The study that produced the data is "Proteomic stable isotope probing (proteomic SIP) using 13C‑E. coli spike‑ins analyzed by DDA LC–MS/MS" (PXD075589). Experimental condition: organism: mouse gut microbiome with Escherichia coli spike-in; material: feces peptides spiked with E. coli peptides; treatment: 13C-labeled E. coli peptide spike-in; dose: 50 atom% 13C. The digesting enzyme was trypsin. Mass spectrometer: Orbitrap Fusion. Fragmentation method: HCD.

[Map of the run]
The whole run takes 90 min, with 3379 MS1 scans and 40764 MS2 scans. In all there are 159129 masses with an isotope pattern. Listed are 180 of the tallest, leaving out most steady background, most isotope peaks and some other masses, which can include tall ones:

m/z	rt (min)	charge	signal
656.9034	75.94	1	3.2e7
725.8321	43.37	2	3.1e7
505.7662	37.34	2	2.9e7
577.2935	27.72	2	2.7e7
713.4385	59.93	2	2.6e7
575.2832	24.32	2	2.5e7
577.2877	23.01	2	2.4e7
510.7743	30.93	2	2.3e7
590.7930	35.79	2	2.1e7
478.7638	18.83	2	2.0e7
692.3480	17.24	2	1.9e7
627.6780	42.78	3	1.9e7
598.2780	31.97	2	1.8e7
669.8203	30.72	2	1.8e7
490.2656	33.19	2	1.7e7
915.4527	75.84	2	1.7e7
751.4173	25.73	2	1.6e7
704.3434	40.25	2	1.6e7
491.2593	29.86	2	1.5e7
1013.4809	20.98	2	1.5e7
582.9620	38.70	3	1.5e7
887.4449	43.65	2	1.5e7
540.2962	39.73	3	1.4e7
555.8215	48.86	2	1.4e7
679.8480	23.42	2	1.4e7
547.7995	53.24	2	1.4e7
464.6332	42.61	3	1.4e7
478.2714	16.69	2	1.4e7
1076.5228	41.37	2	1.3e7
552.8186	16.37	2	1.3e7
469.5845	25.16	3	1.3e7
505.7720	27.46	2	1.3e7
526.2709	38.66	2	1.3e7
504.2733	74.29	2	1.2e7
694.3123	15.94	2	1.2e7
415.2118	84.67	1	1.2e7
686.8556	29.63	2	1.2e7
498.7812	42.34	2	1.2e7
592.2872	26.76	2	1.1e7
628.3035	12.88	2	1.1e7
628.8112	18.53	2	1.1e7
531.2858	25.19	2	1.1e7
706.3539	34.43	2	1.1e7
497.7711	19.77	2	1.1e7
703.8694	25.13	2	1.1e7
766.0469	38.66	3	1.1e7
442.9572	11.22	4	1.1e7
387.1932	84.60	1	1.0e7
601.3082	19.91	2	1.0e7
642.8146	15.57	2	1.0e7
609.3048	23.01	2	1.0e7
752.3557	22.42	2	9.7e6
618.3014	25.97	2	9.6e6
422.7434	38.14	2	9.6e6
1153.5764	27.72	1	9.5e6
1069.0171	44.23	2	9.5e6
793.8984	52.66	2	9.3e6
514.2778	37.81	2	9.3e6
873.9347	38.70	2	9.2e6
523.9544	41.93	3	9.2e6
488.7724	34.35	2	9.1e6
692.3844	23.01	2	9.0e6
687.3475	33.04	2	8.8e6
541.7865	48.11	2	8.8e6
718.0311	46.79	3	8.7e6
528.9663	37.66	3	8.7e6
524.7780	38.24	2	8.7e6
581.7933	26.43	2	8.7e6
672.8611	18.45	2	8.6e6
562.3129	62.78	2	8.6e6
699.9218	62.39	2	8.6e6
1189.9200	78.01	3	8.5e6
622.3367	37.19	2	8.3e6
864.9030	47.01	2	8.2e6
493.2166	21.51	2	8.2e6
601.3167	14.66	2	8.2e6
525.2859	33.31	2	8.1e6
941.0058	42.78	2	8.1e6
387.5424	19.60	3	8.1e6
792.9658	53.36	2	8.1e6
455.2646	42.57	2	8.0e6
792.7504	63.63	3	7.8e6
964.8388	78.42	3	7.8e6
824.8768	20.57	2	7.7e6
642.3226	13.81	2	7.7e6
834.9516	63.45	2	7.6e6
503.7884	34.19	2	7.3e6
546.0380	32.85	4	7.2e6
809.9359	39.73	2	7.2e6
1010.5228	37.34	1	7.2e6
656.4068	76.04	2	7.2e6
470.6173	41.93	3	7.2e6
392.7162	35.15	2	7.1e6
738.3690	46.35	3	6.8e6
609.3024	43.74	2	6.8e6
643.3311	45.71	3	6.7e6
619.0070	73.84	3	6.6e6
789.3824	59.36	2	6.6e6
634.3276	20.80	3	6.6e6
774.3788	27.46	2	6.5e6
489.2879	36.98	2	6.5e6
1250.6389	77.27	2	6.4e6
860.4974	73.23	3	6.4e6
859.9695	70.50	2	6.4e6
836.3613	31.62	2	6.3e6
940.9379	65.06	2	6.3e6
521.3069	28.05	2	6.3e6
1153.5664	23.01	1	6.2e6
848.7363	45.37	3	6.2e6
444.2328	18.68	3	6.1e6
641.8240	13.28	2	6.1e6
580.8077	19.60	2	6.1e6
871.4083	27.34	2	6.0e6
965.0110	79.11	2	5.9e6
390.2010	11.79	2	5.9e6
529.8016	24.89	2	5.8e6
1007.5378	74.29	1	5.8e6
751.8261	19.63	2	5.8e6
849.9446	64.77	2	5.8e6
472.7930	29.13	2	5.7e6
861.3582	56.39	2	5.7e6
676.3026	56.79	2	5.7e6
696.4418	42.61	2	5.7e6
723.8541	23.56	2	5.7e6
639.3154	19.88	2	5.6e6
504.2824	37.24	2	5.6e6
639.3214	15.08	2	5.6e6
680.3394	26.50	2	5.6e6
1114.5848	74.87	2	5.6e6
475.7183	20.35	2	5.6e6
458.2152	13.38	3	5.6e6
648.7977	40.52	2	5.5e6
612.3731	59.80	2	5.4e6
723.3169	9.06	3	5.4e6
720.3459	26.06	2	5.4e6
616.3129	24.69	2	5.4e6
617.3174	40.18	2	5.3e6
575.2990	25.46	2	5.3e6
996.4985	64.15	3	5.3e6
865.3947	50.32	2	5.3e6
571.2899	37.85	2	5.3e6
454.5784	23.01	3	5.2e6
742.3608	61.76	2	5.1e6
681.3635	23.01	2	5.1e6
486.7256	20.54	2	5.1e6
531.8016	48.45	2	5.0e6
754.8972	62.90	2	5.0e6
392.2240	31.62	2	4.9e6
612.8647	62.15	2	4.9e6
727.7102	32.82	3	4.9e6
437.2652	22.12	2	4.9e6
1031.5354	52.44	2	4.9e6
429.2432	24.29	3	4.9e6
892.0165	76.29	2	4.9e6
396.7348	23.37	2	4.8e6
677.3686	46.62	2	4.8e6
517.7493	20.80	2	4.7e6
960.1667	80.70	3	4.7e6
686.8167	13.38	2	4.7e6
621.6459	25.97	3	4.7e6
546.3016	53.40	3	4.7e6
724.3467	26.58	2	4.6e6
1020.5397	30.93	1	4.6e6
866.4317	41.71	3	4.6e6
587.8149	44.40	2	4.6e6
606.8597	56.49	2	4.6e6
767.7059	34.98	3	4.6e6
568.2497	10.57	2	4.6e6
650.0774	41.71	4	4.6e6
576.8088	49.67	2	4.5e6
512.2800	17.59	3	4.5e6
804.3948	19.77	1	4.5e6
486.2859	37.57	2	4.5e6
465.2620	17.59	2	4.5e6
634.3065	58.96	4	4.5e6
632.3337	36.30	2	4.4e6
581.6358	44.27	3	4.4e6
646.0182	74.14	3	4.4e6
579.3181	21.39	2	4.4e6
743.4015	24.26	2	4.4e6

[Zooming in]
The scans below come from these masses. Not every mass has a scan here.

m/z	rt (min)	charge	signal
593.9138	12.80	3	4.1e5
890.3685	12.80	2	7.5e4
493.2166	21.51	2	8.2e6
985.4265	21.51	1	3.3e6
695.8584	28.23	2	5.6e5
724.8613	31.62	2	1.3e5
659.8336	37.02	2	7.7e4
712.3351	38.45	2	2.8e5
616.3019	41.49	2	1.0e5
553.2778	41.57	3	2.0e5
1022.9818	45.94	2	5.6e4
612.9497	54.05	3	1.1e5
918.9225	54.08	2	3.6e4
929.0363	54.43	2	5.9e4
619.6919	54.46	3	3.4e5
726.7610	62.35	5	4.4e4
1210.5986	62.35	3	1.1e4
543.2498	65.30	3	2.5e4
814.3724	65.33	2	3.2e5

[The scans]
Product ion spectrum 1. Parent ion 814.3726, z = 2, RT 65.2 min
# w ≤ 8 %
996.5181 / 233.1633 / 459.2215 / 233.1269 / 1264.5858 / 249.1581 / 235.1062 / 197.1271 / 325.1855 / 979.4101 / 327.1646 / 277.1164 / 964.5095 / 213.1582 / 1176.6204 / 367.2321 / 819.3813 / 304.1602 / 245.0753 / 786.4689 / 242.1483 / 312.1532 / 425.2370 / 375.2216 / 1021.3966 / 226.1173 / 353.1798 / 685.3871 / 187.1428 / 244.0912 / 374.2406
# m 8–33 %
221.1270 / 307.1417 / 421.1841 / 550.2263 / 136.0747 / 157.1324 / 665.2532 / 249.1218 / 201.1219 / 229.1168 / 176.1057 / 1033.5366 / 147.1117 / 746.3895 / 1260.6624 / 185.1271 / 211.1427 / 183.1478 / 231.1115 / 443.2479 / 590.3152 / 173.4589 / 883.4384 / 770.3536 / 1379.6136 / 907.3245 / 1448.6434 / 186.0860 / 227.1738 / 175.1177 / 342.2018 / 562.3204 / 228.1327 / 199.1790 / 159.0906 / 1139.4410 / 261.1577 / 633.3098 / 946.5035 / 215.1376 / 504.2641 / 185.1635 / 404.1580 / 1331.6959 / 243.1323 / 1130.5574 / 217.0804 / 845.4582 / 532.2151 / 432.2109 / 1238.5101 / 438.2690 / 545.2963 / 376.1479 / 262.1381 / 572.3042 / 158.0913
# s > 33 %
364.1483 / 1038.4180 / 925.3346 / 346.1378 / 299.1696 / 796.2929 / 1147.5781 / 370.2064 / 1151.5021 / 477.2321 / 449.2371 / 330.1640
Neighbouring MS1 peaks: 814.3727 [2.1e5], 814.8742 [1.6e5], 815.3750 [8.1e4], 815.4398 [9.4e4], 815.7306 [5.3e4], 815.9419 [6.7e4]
Peaks accounted for:
ion	m/z
y1	147.1117
y2	307.1417
y3	421.1841
y4	550.2263
y5	665.2532
y6	796.2929
y7	925.3346
y8	1038.4180
y9	1151.5021
y10	1264.5858
y11	1379.6136
b2	249.1218
b3	364.1483
b4	477.2321
b5	590.3152
y3-NH3	404.1580
y4-H2O	532.2151
y7-H2O	907.3245
y8-NH3	1021.3966
b2-H2O	231.1115
b3-H2O	346.1378
b4-H2O	459.2215
b5-H2O	572.3042
b6-H2O	685.3871
a2	221.1270
a4	449.2371
a5	562.3204
internal-LL-CO	199.1790
internal-DL-CO	201.1219
internal-LE-CO	215.1376
internal-TD	217.0804
internal-LL	227.1738
internal-DL	229.1168
internal-LE	243.1323
internal-EN	244.0912
internal-DE	245.0753
internal-TDL-H2O	312.1532
internal-TDL	330.1640
internal-DLL	342.2018
internal-TDLL	443.2479
Match: FTDLLLEMDENC[+57.0215]K
Match confidence: almost certain
Also possible: n/a

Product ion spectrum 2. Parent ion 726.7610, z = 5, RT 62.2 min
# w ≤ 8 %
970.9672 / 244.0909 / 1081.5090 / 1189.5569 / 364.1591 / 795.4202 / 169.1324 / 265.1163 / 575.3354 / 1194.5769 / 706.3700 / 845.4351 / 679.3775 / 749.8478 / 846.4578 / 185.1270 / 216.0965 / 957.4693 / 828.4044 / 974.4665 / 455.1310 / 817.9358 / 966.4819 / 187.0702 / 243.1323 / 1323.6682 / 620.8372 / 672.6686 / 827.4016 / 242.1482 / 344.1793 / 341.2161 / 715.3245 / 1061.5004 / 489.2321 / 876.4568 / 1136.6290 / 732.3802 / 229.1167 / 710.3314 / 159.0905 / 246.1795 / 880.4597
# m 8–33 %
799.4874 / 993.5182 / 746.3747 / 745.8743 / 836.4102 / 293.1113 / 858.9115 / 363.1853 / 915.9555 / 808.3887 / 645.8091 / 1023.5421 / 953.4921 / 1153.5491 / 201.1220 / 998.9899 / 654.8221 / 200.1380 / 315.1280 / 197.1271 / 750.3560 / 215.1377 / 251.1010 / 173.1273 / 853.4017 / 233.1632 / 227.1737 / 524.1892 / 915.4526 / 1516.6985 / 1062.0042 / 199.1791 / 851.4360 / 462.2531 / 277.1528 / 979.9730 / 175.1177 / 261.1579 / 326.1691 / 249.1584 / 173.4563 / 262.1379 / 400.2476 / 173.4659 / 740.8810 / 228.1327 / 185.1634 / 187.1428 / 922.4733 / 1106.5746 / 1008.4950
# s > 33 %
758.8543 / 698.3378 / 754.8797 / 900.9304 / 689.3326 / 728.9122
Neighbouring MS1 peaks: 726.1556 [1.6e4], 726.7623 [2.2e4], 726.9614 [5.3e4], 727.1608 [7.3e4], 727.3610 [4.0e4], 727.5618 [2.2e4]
Peaks accounted for:
ion	m/z
y2	262.1379
y3	363.1853
y4	462.2531
y5	575.3354
y7	795.4202
y9	993.5182
y10	1153.5491
y11++	645.8091
y12++	710.3314
y13	1516.6985
y13++	758.8543
y14++	808.3887
y15++	858.9115
y16++	915.4526
y17++	979.9730
y18++	1061.5004
b2	228.1327
b6	750.3560
b11++	654.8221
b12++	698.3378
b13++	754.8797
b14++	836.4102
b15++	900.9304
b16++	957.4693
y13-H2O++	749.8478
y17-H2O++	970.9672
b12-H2O++	689.3326
b13-H2O++	745.8743
b14-H2O++	827.4016
b17-H2O++	998.9899
a2	200.1380
internal-PV-CO	169.1324
internal-SL-CO	173.1273
internal-LT-CO	187.1428
internal-PV	197.1271
internal-SL	201.1220
internal-LT	215.1377
internal-SQ	216.0965
internal-EL	243.1323
internal-LY-CO	249.1584
internal-YE-CO	265.1163
internal-LY	277.1528
internal-YE	293.1113
internal-VPE	326.1691
internal-ELT	344.1793
internal-PEH	364.1591
internal-PEHC[+57.0215]	524.1892
b13-H2O++ isotope	746.3747
y16++ isotope	915.9555
y18++ isotope	1062.0042
Match: NINDHRPVFSQSLYELTVPEHC[+57.0215]PTGYLVTDK
Match confidence: almost certain
Also possible: n/a

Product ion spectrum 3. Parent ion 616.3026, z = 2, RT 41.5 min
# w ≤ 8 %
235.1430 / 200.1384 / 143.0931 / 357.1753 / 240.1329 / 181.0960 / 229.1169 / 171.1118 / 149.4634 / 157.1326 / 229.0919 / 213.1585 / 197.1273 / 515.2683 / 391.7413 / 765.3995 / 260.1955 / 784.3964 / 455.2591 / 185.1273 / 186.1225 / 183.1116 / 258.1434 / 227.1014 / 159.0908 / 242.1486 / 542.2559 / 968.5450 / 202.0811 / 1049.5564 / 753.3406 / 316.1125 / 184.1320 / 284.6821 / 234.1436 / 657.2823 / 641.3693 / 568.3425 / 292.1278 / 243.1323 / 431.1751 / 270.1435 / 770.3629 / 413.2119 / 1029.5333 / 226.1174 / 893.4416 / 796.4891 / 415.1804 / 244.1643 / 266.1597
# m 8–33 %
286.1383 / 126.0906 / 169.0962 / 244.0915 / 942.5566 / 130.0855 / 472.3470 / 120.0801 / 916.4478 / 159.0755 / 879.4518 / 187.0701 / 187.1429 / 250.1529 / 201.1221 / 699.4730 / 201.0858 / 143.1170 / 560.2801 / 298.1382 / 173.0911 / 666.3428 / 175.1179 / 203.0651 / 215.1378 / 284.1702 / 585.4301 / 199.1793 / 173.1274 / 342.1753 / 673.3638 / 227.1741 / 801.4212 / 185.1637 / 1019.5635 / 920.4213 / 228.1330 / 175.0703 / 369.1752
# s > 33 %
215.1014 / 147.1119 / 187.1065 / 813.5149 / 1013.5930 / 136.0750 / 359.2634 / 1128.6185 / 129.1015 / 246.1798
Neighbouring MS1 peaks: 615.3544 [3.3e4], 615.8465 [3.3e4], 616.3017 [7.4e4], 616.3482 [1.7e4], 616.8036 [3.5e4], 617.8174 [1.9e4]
Peaks accounted for:
ion	m/z
y1	147.1119
y2	284.1702
y3	413.2119
y4	560.2801
y5	673.3638
y6	801.4212
y7	916.4478
y8	1029.5333
y8++	515.2683
b2	203.0651
b4	431.1751
y1-H2O	129.1015
y1-NH3	130.0855
y2-H2O	266.1597
y6-NH3	784.3964
b3-H2O	298.1382
a2	175.0703
immonium F	120.0801
Match: DSLDQIFEHK
Match confidence: almost certain
Also possible: n/a

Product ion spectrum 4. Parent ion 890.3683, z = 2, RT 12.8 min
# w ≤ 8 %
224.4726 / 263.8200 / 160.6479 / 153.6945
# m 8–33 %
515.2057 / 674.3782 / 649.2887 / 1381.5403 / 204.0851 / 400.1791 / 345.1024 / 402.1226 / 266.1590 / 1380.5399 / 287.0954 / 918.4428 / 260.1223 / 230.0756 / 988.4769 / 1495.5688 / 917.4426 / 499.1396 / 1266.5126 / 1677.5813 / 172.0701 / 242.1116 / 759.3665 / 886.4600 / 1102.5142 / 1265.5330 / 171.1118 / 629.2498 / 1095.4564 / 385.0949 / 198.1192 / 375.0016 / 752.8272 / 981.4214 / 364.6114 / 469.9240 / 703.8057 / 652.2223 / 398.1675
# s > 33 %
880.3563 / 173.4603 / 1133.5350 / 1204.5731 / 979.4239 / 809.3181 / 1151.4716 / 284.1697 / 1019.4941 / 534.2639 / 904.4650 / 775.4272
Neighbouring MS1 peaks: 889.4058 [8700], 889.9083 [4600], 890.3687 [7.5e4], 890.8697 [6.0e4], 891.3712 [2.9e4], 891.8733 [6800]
Peaks accounted for:
ion	m/z
y2	284.1697
y4	534.2639
y5	649.2887
y6	809.3181
y7	880.3563
y8	979.4239
y10	1151.4716
y12	1380.5399
y13	1495.5688
b2	171.1118
b4	400.1791
b5	515.2057
b6	629.2498
y2-H2O	266.1590
internal-GND	287.0954
internal-NDD	345.1024
internal-GNDD	402.1226
y12 isotope	1381.5403
Match: IGNDDNGDVAC[+57.0215]DSYHK
Match confidence: almost certain
Also possible: n/a

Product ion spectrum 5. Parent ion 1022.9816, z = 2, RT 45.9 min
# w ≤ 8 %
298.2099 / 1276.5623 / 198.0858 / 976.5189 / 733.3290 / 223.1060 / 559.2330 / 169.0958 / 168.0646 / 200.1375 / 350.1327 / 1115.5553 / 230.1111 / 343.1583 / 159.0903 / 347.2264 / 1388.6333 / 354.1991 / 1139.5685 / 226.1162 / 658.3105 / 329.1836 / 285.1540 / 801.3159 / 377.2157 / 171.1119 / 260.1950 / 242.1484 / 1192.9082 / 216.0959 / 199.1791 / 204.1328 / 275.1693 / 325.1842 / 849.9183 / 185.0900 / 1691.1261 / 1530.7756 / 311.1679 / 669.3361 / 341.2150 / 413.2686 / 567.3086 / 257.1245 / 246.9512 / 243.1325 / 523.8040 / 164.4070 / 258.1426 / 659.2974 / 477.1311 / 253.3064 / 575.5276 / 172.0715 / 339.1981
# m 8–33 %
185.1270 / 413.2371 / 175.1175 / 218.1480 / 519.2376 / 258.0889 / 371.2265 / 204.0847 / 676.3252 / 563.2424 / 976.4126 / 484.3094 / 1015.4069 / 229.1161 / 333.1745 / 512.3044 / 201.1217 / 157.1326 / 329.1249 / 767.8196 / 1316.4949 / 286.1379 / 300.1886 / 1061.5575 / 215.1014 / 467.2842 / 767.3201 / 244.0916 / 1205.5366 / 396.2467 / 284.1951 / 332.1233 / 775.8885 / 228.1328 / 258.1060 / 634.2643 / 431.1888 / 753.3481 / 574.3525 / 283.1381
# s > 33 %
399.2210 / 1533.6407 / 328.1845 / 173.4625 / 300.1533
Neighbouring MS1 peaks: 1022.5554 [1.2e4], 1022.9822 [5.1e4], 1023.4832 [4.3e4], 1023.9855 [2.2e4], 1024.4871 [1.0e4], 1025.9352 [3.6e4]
Peaks accounted for:
ion	m/z
y2	218.1480
y3	333.1745
y5	519.2376
y6	634.2643
y7	733.3290
y9	976.4126
y12	1276.5623
y14	1533.6407
y14++	767.3201
b2	215.1014
b3	328.1845
b4	399.2210
b5	512.3044
y2-H2O	200.1375
y2-NH3	201.1217
a3	300.1886
a4	371.2265
a5	484.3094
internal-IAL	298.2099
internal-DIA	300.1533
internal-PC[+57.0215]A	329.1249
internal-NEV	343.1583
internal-DIAL	413.2371
y14++ isotope	767.8196
Match: VDIALPC[+57.0215]ATQNEVDGEDAK
Match confidence: almost certain
Also possible: n/a

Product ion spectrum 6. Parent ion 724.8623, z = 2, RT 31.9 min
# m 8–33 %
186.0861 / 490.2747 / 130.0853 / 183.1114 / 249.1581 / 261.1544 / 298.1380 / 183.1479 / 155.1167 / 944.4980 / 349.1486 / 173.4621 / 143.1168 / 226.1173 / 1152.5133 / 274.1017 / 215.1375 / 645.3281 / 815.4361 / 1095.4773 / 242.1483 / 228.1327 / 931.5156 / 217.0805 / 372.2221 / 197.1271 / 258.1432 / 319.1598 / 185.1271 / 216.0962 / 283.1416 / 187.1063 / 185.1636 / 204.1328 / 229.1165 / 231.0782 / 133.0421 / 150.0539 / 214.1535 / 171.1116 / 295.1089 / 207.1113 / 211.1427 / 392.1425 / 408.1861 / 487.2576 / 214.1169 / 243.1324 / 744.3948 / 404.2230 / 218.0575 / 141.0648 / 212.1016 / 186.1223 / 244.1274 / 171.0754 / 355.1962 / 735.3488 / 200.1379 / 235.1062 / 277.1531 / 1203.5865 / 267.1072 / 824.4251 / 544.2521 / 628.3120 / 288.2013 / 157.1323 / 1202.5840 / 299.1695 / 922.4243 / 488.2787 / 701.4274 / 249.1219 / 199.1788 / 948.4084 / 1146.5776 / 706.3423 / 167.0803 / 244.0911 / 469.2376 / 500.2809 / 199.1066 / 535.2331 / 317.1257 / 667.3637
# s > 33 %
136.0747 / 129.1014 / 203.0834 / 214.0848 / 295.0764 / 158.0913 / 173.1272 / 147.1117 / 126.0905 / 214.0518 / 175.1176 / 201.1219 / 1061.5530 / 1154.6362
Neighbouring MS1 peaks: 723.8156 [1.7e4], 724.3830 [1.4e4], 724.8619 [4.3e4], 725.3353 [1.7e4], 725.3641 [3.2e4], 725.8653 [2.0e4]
Peaks accounted for:
ion	m/z
y1	147.1117
y2	261.1544
y4	488.2787
y8	944.4980
y10	1154.6362
b2	295.0764
y1-H2O	129.1014
y1-NH3	130.0853
y2-NH3	244.1274
b2-CH4SO	231.0782
Match: M[+15.9949]M[+15.9949]PIEVEVQVNK
Match confidence: highly likely
Also possible: n/a

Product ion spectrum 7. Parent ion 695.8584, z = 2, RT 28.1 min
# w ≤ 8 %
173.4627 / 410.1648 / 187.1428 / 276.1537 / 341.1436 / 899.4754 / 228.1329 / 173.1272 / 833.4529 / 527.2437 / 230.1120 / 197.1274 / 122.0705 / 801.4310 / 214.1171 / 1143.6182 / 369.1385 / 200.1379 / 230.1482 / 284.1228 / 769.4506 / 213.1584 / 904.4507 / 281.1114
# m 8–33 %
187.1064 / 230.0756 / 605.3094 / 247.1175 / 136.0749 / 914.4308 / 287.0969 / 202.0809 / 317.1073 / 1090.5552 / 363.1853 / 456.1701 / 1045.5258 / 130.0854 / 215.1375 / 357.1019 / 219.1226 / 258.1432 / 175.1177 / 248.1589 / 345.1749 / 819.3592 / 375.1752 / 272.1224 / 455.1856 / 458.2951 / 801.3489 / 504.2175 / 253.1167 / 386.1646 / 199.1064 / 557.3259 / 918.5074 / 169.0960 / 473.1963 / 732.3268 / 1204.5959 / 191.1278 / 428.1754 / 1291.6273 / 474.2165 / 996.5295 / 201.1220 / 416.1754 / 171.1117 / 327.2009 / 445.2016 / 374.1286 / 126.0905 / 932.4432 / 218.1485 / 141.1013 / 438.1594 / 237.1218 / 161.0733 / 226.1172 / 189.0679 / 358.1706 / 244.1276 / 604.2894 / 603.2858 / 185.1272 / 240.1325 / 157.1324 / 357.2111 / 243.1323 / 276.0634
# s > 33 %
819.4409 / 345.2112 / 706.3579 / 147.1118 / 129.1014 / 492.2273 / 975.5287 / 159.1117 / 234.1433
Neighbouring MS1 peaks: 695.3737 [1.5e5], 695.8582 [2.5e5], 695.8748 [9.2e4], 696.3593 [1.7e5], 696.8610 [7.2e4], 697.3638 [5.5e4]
Peaks accounted for:
ion	m/z
y1	147.1118
y2	234.1433
y3	363.1853
y4	492.2273
y5	605.3094
y6	706.3579
y7	819.4409
y8	918.5074
y12	1291.6273
b4	386.1646
b5	473.1963
b9	899.4754
y1-NH3	130.0854
y3-H2O	345.1749
y4-H2O	474.2165
y7-H2O	801.4310
b4-NH3	369.1385
b5-H2O	455.1856
b5-NH3	456.1701
a2	129.1014
a4	358.1706
a5	445.2016
internal-GND	287.0969
internal-NDS	317.1073
internal-GNDS	374.1286
internal-NDSV	416.1754
Match: VGNDSVITLEESK
Match confidence: more likely than not
Also possible: n/a

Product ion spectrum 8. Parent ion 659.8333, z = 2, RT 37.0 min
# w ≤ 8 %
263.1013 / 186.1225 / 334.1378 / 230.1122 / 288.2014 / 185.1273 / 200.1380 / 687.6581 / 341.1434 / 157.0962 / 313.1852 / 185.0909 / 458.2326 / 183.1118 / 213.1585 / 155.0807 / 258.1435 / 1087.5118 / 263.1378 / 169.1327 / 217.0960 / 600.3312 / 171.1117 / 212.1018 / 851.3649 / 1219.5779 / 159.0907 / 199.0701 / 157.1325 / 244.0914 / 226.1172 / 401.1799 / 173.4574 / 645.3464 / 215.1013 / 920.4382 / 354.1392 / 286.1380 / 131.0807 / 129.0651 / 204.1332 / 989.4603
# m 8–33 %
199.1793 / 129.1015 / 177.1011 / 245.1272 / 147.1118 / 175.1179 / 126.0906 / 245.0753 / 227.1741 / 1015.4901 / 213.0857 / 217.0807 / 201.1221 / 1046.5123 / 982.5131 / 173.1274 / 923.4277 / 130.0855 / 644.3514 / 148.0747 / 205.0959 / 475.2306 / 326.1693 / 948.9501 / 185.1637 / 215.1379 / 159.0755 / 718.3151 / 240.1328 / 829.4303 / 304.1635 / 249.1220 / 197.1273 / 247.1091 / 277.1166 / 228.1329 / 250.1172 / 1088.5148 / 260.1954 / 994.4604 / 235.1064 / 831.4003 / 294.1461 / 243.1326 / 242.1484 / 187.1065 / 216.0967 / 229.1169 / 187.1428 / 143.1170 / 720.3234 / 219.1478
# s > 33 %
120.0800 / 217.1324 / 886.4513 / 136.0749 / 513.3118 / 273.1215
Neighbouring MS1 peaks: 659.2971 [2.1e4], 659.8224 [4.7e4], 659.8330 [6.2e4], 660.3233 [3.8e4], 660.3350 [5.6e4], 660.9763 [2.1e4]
Peaks accounted for:
ion	m/z
y1	175.1179
y4	513.3118
y5	644.3514
y7	829.4303
y8	886.4513
y9	1015.4901
y11	1219.5779
b2	157.0962
b3	304.1635
a2	129.1015
internal-EGG	244.0914
internal-GFE	334.1378
immonium F	120.0800
Match: VGFEGGQMPLQR
Match confidence: almost certain
Also possible: n/a

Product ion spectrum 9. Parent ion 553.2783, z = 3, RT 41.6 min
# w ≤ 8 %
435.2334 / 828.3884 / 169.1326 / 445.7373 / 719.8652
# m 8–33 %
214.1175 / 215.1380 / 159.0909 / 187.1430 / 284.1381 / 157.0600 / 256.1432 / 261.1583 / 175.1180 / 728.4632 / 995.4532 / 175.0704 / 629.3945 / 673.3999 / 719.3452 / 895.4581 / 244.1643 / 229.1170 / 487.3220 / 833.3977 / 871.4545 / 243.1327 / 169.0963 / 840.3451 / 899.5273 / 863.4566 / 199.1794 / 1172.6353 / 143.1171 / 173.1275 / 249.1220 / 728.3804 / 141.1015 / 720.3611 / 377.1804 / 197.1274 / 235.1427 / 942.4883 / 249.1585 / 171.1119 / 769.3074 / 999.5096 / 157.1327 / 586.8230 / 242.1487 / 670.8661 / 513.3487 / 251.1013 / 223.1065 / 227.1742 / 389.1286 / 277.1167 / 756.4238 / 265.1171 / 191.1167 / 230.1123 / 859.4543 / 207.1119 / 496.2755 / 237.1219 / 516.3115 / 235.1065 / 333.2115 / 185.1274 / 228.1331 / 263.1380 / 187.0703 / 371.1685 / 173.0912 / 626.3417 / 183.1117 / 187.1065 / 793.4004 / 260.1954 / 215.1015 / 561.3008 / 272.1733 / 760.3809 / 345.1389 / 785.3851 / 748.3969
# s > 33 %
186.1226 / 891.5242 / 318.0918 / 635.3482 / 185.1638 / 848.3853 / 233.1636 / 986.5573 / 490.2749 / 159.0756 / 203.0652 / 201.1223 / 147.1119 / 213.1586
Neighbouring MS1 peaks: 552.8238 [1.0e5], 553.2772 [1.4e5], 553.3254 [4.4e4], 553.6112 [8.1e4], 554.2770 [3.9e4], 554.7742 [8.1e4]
Peaks accounted for:
ion	m/z
y1	147.1119
y2	260.1954
y4	513.3487
y8	899.5273
y9	986.5573
y10	1172.6353
y10++	586.8230
y11++	635.3482
y12++	670.8661
y13++	728.3804
b2	203.0652
b3	318.0918
b4	389.1286
y11-H2O++	626.3417
y13-NH3++	719.8652
a2	175.0704
internal-PWS	371.1685
immonium W	159.0909
y13-NH3++ isotope	720.3611
Match: SDDAPWSGTLDRPLK
Match confidence: almost certain
Also possible: n/a

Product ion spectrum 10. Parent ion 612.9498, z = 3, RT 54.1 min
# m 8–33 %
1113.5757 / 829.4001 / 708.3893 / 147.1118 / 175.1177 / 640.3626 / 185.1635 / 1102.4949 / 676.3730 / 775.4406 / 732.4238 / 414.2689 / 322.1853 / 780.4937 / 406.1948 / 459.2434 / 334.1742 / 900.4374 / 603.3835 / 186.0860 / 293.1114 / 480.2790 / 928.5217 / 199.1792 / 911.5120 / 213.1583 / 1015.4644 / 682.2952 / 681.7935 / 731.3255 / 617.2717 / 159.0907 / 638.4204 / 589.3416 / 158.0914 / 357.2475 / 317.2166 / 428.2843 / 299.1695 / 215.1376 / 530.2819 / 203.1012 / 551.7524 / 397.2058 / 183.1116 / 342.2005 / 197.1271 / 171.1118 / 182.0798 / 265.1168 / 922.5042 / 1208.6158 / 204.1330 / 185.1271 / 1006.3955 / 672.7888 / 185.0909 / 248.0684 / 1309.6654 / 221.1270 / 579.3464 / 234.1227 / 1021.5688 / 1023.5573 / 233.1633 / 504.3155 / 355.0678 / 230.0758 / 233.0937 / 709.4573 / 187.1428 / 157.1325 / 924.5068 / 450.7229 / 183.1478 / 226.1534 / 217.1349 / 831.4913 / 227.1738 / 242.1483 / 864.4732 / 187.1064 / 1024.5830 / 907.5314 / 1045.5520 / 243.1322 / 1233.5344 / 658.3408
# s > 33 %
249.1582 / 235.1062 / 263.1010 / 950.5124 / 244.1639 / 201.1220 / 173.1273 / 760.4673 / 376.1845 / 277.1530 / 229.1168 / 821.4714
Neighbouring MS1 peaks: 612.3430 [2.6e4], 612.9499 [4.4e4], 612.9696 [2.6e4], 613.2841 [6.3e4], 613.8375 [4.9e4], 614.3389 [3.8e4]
Peaks accounted for:
ion	m/z
y1	175.1177
y2	322.1853
y3	459.2434
y4	530.2819
y5	658.3408
y7	829.4001
y8	900.4374
y8++	450.7229
y9	1015.4644
y10	1102.4949
y10++	551.7524
y11	1233.5344
y11++	617.2717
y12++	681.7935
y13++	731.3255
b2	263.1010
b3	376.1845
y1-NH3	158.0914
y12-H2O++	672.7888
a2	235.1062
internal-LVE	342.2005
y12++ isotope	682.2952
Match: DFLVEMSDAGNQAHFR
Match confidence: almost certain
Also possible: n/a

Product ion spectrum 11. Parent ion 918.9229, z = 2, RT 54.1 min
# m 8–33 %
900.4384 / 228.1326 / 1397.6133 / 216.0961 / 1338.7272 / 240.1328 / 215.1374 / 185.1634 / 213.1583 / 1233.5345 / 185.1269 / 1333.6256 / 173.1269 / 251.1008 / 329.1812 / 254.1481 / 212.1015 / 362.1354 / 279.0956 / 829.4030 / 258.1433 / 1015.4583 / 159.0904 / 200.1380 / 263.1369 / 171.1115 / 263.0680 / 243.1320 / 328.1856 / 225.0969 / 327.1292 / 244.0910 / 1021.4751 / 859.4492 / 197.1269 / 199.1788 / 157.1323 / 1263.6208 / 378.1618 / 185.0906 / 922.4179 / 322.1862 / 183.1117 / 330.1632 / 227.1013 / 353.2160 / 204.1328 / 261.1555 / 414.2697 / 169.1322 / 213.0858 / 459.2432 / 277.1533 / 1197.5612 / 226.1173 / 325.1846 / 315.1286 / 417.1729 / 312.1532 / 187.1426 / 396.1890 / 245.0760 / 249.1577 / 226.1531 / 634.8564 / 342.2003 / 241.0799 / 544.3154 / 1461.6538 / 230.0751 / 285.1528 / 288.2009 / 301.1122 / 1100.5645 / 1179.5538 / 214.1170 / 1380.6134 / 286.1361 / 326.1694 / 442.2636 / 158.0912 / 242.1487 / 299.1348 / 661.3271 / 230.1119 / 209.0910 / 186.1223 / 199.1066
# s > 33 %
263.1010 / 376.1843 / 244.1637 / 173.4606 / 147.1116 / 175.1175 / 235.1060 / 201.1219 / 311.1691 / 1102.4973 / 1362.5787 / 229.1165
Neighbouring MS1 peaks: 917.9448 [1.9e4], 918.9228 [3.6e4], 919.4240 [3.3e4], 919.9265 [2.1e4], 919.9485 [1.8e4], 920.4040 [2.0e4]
The same neutral mass as scan 10, in a different charge state and at about the same time. Recurring here: scan 10's y1, y2, y3, y7, y8, y9, y10 and y11.
Peaks accounted for:
ion	m/z
y1	175.1175
y2	322.1862
y3	459.2432
y7	829.4030
y8	900.4384
y9	1015.4583
y10	1102.4973
y11	1233.5345
y12	1362.5787
y13	1461.6538
b2	263.1010
b3	376.1843
y1-NH3	158.0912
a2	235.1060
internal-DAG	244.0910
internal-LVE	342.2003
Match: DFLVEMSDAGNQAHFR
Match confidence: almost certain
Also possible: n/a

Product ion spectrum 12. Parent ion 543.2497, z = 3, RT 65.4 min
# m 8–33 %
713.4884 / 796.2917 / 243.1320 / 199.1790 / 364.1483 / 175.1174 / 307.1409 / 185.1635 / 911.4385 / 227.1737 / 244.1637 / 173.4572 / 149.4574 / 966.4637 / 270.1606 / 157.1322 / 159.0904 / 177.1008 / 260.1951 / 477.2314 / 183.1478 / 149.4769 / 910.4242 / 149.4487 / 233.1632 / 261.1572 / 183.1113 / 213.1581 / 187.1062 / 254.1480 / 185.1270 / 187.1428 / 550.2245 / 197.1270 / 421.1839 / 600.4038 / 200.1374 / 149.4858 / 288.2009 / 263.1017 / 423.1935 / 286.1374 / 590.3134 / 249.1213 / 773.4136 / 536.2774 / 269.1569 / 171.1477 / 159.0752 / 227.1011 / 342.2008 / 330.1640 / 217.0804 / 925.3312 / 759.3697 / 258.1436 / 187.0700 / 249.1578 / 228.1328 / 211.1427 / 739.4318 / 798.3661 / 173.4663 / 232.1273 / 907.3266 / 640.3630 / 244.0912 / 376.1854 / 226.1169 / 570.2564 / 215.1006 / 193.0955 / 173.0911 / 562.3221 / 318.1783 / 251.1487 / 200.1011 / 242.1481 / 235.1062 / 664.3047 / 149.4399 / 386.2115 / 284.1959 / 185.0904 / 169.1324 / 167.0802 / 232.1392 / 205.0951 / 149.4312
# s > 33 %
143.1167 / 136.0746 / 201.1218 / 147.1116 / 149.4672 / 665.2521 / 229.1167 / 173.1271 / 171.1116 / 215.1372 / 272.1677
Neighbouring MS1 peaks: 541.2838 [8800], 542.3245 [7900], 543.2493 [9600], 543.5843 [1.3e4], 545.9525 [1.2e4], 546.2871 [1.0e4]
The same neutral mass as scan 1, in a different charge state and at about the same time. The peaks in common include scan 1's b5, y1, y2, y3, y4, y5, y6 and y7.
Peaks accounted for:
ion	m/z
y1	147.1116
y2	307.1409
y3	421.1839
y4	550.2245
y5	665.2521
y6	796.2917
y7	925.3312
b2	249.1213
b3	364.1483
b4	477.2314
b5	590.3134
y7-H2O	907.3266
a5	562.3221
Match: FTDLLLEMDENC[+57.0215]K
Match confidence: highly likely
Also possible: n/a

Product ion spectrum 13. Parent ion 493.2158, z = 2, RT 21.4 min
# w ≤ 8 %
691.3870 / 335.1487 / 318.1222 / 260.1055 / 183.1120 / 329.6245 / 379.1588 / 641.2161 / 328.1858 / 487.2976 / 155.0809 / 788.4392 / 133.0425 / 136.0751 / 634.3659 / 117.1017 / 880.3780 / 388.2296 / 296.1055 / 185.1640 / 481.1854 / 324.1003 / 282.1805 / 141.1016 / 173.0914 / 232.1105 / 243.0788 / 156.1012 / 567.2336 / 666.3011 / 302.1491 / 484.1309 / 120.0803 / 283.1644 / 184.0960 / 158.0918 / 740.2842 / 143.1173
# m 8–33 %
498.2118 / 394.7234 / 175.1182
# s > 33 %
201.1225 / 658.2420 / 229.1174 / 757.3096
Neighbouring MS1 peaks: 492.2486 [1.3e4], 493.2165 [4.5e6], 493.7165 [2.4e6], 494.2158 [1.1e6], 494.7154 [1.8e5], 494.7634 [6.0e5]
Peaks accounted for:
ion	m/z
y1	175.1182
y2	335.1487
y3	498.2118
y4	658.2420
y4++	329.6245
y5	757.3096
y5++	379.1588
b2	229.1174
b3	328.1858
y1-NH3	158.0918
y2-NH3	318.1222
y3-NH3	481.1854
y4-NH3	641.2161
y5-NH3	740.2842
a2	201.1225
internal-VC[+57.0215]-CO	232.1105
internal-VC[+57.0215]	260.1055
internal-C[+57.0215]Y-CO	296.1055
internal-C[+57.0215]Y	324.1003
internal-C[+57.0215]YC[+57.0215]	484.1309
immonium C(cam)	133.0425
immonium Y	136.0751
Match: DLVC[+57.0215]YC[+57.0215]R
Match confidence: almost certain
Also possible: n/a

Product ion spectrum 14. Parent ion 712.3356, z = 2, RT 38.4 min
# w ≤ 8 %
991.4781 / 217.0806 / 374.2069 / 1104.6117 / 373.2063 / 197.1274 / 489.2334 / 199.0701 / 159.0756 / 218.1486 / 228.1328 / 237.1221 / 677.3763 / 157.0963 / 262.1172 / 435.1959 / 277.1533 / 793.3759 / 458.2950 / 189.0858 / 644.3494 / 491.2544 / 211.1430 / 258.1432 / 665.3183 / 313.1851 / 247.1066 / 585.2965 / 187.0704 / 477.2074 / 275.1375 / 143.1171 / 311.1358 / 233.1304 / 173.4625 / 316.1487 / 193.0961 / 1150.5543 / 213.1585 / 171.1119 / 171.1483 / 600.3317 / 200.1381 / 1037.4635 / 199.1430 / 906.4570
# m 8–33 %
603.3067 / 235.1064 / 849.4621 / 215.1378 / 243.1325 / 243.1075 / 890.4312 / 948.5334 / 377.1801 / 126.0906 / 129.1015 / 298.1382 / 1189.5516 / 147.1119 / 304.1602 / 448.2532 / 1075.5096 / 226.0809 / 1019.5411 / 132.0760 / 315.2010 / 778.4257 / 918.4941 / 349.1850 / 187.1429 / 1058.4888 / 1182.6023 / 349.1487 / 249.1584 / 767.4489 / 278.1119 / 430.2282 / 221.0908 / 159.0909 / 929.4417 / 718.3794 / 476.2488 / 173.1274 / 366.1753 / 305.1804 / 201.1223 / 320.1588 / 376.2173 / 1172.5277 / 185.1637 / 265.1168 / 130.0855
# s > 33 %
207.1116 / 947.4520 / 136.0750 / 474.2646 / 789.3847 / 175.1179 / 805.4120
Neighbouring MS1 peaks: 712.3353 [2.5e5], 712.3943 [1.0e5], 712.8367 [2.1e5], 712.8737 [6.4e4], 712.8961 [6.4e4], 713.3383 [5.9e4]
Peaks accounted for:
ion	m/z
y1	175.1179
y2	304.1602
y4	474.2646
y5	603.3067
y6	789.3847
y7	890.4312
y8	947.4520
y9	1075.5096
y10	1189.5516
b2	235.1064
b3	349.1487
b4	477.2074
y5-H2O	585.2965
y8-H2O	929.4417
y9-NH3	1058.4888
y10-NH3	1172.5277
a2	207.1116
immonium W	159.0909
Match: SFNQGTWEGIER
Match confidence: almost certain
Also possible: n/a

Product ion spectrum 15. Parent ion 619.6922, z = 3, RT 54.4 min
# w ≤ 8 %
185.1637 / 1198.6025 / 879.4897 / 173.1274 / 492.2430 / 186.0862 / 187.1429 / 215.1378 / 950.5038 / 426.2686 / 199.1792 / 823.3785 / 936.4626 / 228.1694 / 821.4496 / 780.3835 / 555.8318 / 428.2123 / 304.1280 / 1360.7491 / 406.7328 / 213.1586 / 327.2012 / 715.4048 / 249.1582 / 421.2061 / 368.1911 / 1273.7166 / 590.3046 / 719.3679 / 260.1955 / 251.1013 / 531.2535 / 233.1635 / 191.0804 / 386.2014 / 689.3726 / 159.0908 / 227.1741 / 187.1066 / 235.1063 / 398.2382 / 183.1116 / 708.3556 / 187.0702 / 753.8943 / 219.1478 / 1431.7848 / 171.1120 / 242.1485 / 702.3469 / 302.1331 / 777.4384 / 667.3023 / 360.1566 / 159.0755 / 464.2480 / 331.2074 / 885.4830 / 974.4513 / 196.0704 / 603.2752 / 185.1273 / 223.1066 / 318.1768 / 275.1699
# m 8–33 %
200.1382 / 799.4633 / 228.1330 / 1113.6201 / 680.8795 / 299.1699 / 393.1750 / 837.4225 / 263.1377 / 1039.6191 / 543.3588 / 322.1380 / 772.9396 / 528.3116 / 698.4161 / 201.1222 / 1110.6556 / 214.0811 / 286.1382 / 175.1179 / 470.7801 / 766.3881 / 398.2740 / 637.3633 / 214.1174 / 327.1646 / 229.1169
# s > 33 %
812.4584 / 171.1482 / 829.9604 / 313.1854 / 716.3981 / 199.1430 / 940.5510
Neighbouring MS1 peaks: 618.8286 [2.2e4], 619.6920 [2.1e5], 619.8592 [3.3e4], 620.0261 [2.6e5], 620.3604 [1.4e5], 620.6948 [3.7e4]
Peaks accounted for:
ion	m/z
y1	175.1179
y3	331.2074
y5	543.3588
y7	715.4048
y8	812.4584
y8++	406.7328
y9	940.5510
y9++	470.7801
y10	1039.6191
y11	1110.6556
y11++	555.8318
y12	1273.7166
y12++	637.3633
y13	1360.7491
y13++	680.8795
y14	1431.7848
y14++	716.3981
y15++	772.9396
y16++	829.9604
y17++	879.4897
b2	199.1430
b3	313.1854
b4	426.2686
y16-NH3++	821.4496
a2	171.1482
a4	398.2740
internal-AS	159.0755
internal-AV	171.1120
internal-IA	185.1273
internal-VI-CO	185.1637
internal-NI-CO	200.1382
internal-VI	213.1586
internal-VN	214.1174
internal-SY-CO	223.1066
internal-NI	228.1330
internal-VK	228.1694
internal-YA	235.1063
internal-SY	251.1013
internal-NIA	299.1699
internal-ASY-H2O	304.1280
internal-ASY	322.1380
internal-VNI	327.2012
internal-NIAS	386.2014
internal-ASYA	393.1750
internal-VNIA	398.2382
internal-SYAV	421.2061
Match: VVNIASYAVKPGDVIGVR
Match confidence: almost certain
Also possible: n/a

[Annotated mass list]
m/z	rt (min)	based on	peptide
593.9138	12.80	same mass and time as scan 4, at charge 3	IGNDDNGDVAC[+57.0215]DSYHK
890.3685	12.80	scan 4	IGNDDNGDVAC[+57.0215]DSYHK
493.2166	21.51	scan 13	DLVC[+57.0215]YC[+57.0215]R
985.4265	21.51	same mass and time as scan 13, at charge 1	DLVC[+57.0215]YC[+57.0215]R
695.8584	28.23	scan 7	VGNDSVITLEESK (uncertain)
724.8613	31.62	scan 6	M[+15.9949]M[+15.9949]PIEVEVQVNK
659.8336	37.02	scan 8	VGFEGGQMPLQR
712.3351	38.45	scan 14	SFNQGTWEGIER
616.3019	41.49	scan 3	DSLDQIFEHK
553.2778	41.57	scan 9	SDDAPWSGTLDRPLK
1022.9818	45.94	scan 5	VDIALPC[+57.0215]ATQNEVDGEDAK
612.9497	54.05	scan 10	DFLVEMSDAGNQAHFR
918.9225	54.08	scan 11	DFLVEMSDAGNQAHFR
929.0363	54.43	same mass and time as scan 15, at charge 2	VVNIASYAVKPGDVIGVR
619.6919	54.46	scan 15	VVNIASYAVKPGDVIGVR
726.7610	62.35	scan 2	NINDHRPVFSQSLYELTVPEHC[+57.0215]PTGYLVTDK
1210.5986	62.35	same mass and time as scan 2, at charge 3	NINDHRPVFSQSLYELTVPEHC[+57.0215]PTGYLVTDK
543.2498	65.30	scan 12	FTDLLLEMDENC[+57.0215]K
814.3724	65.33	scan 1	FTDLLLEMDENC[+57.0215]K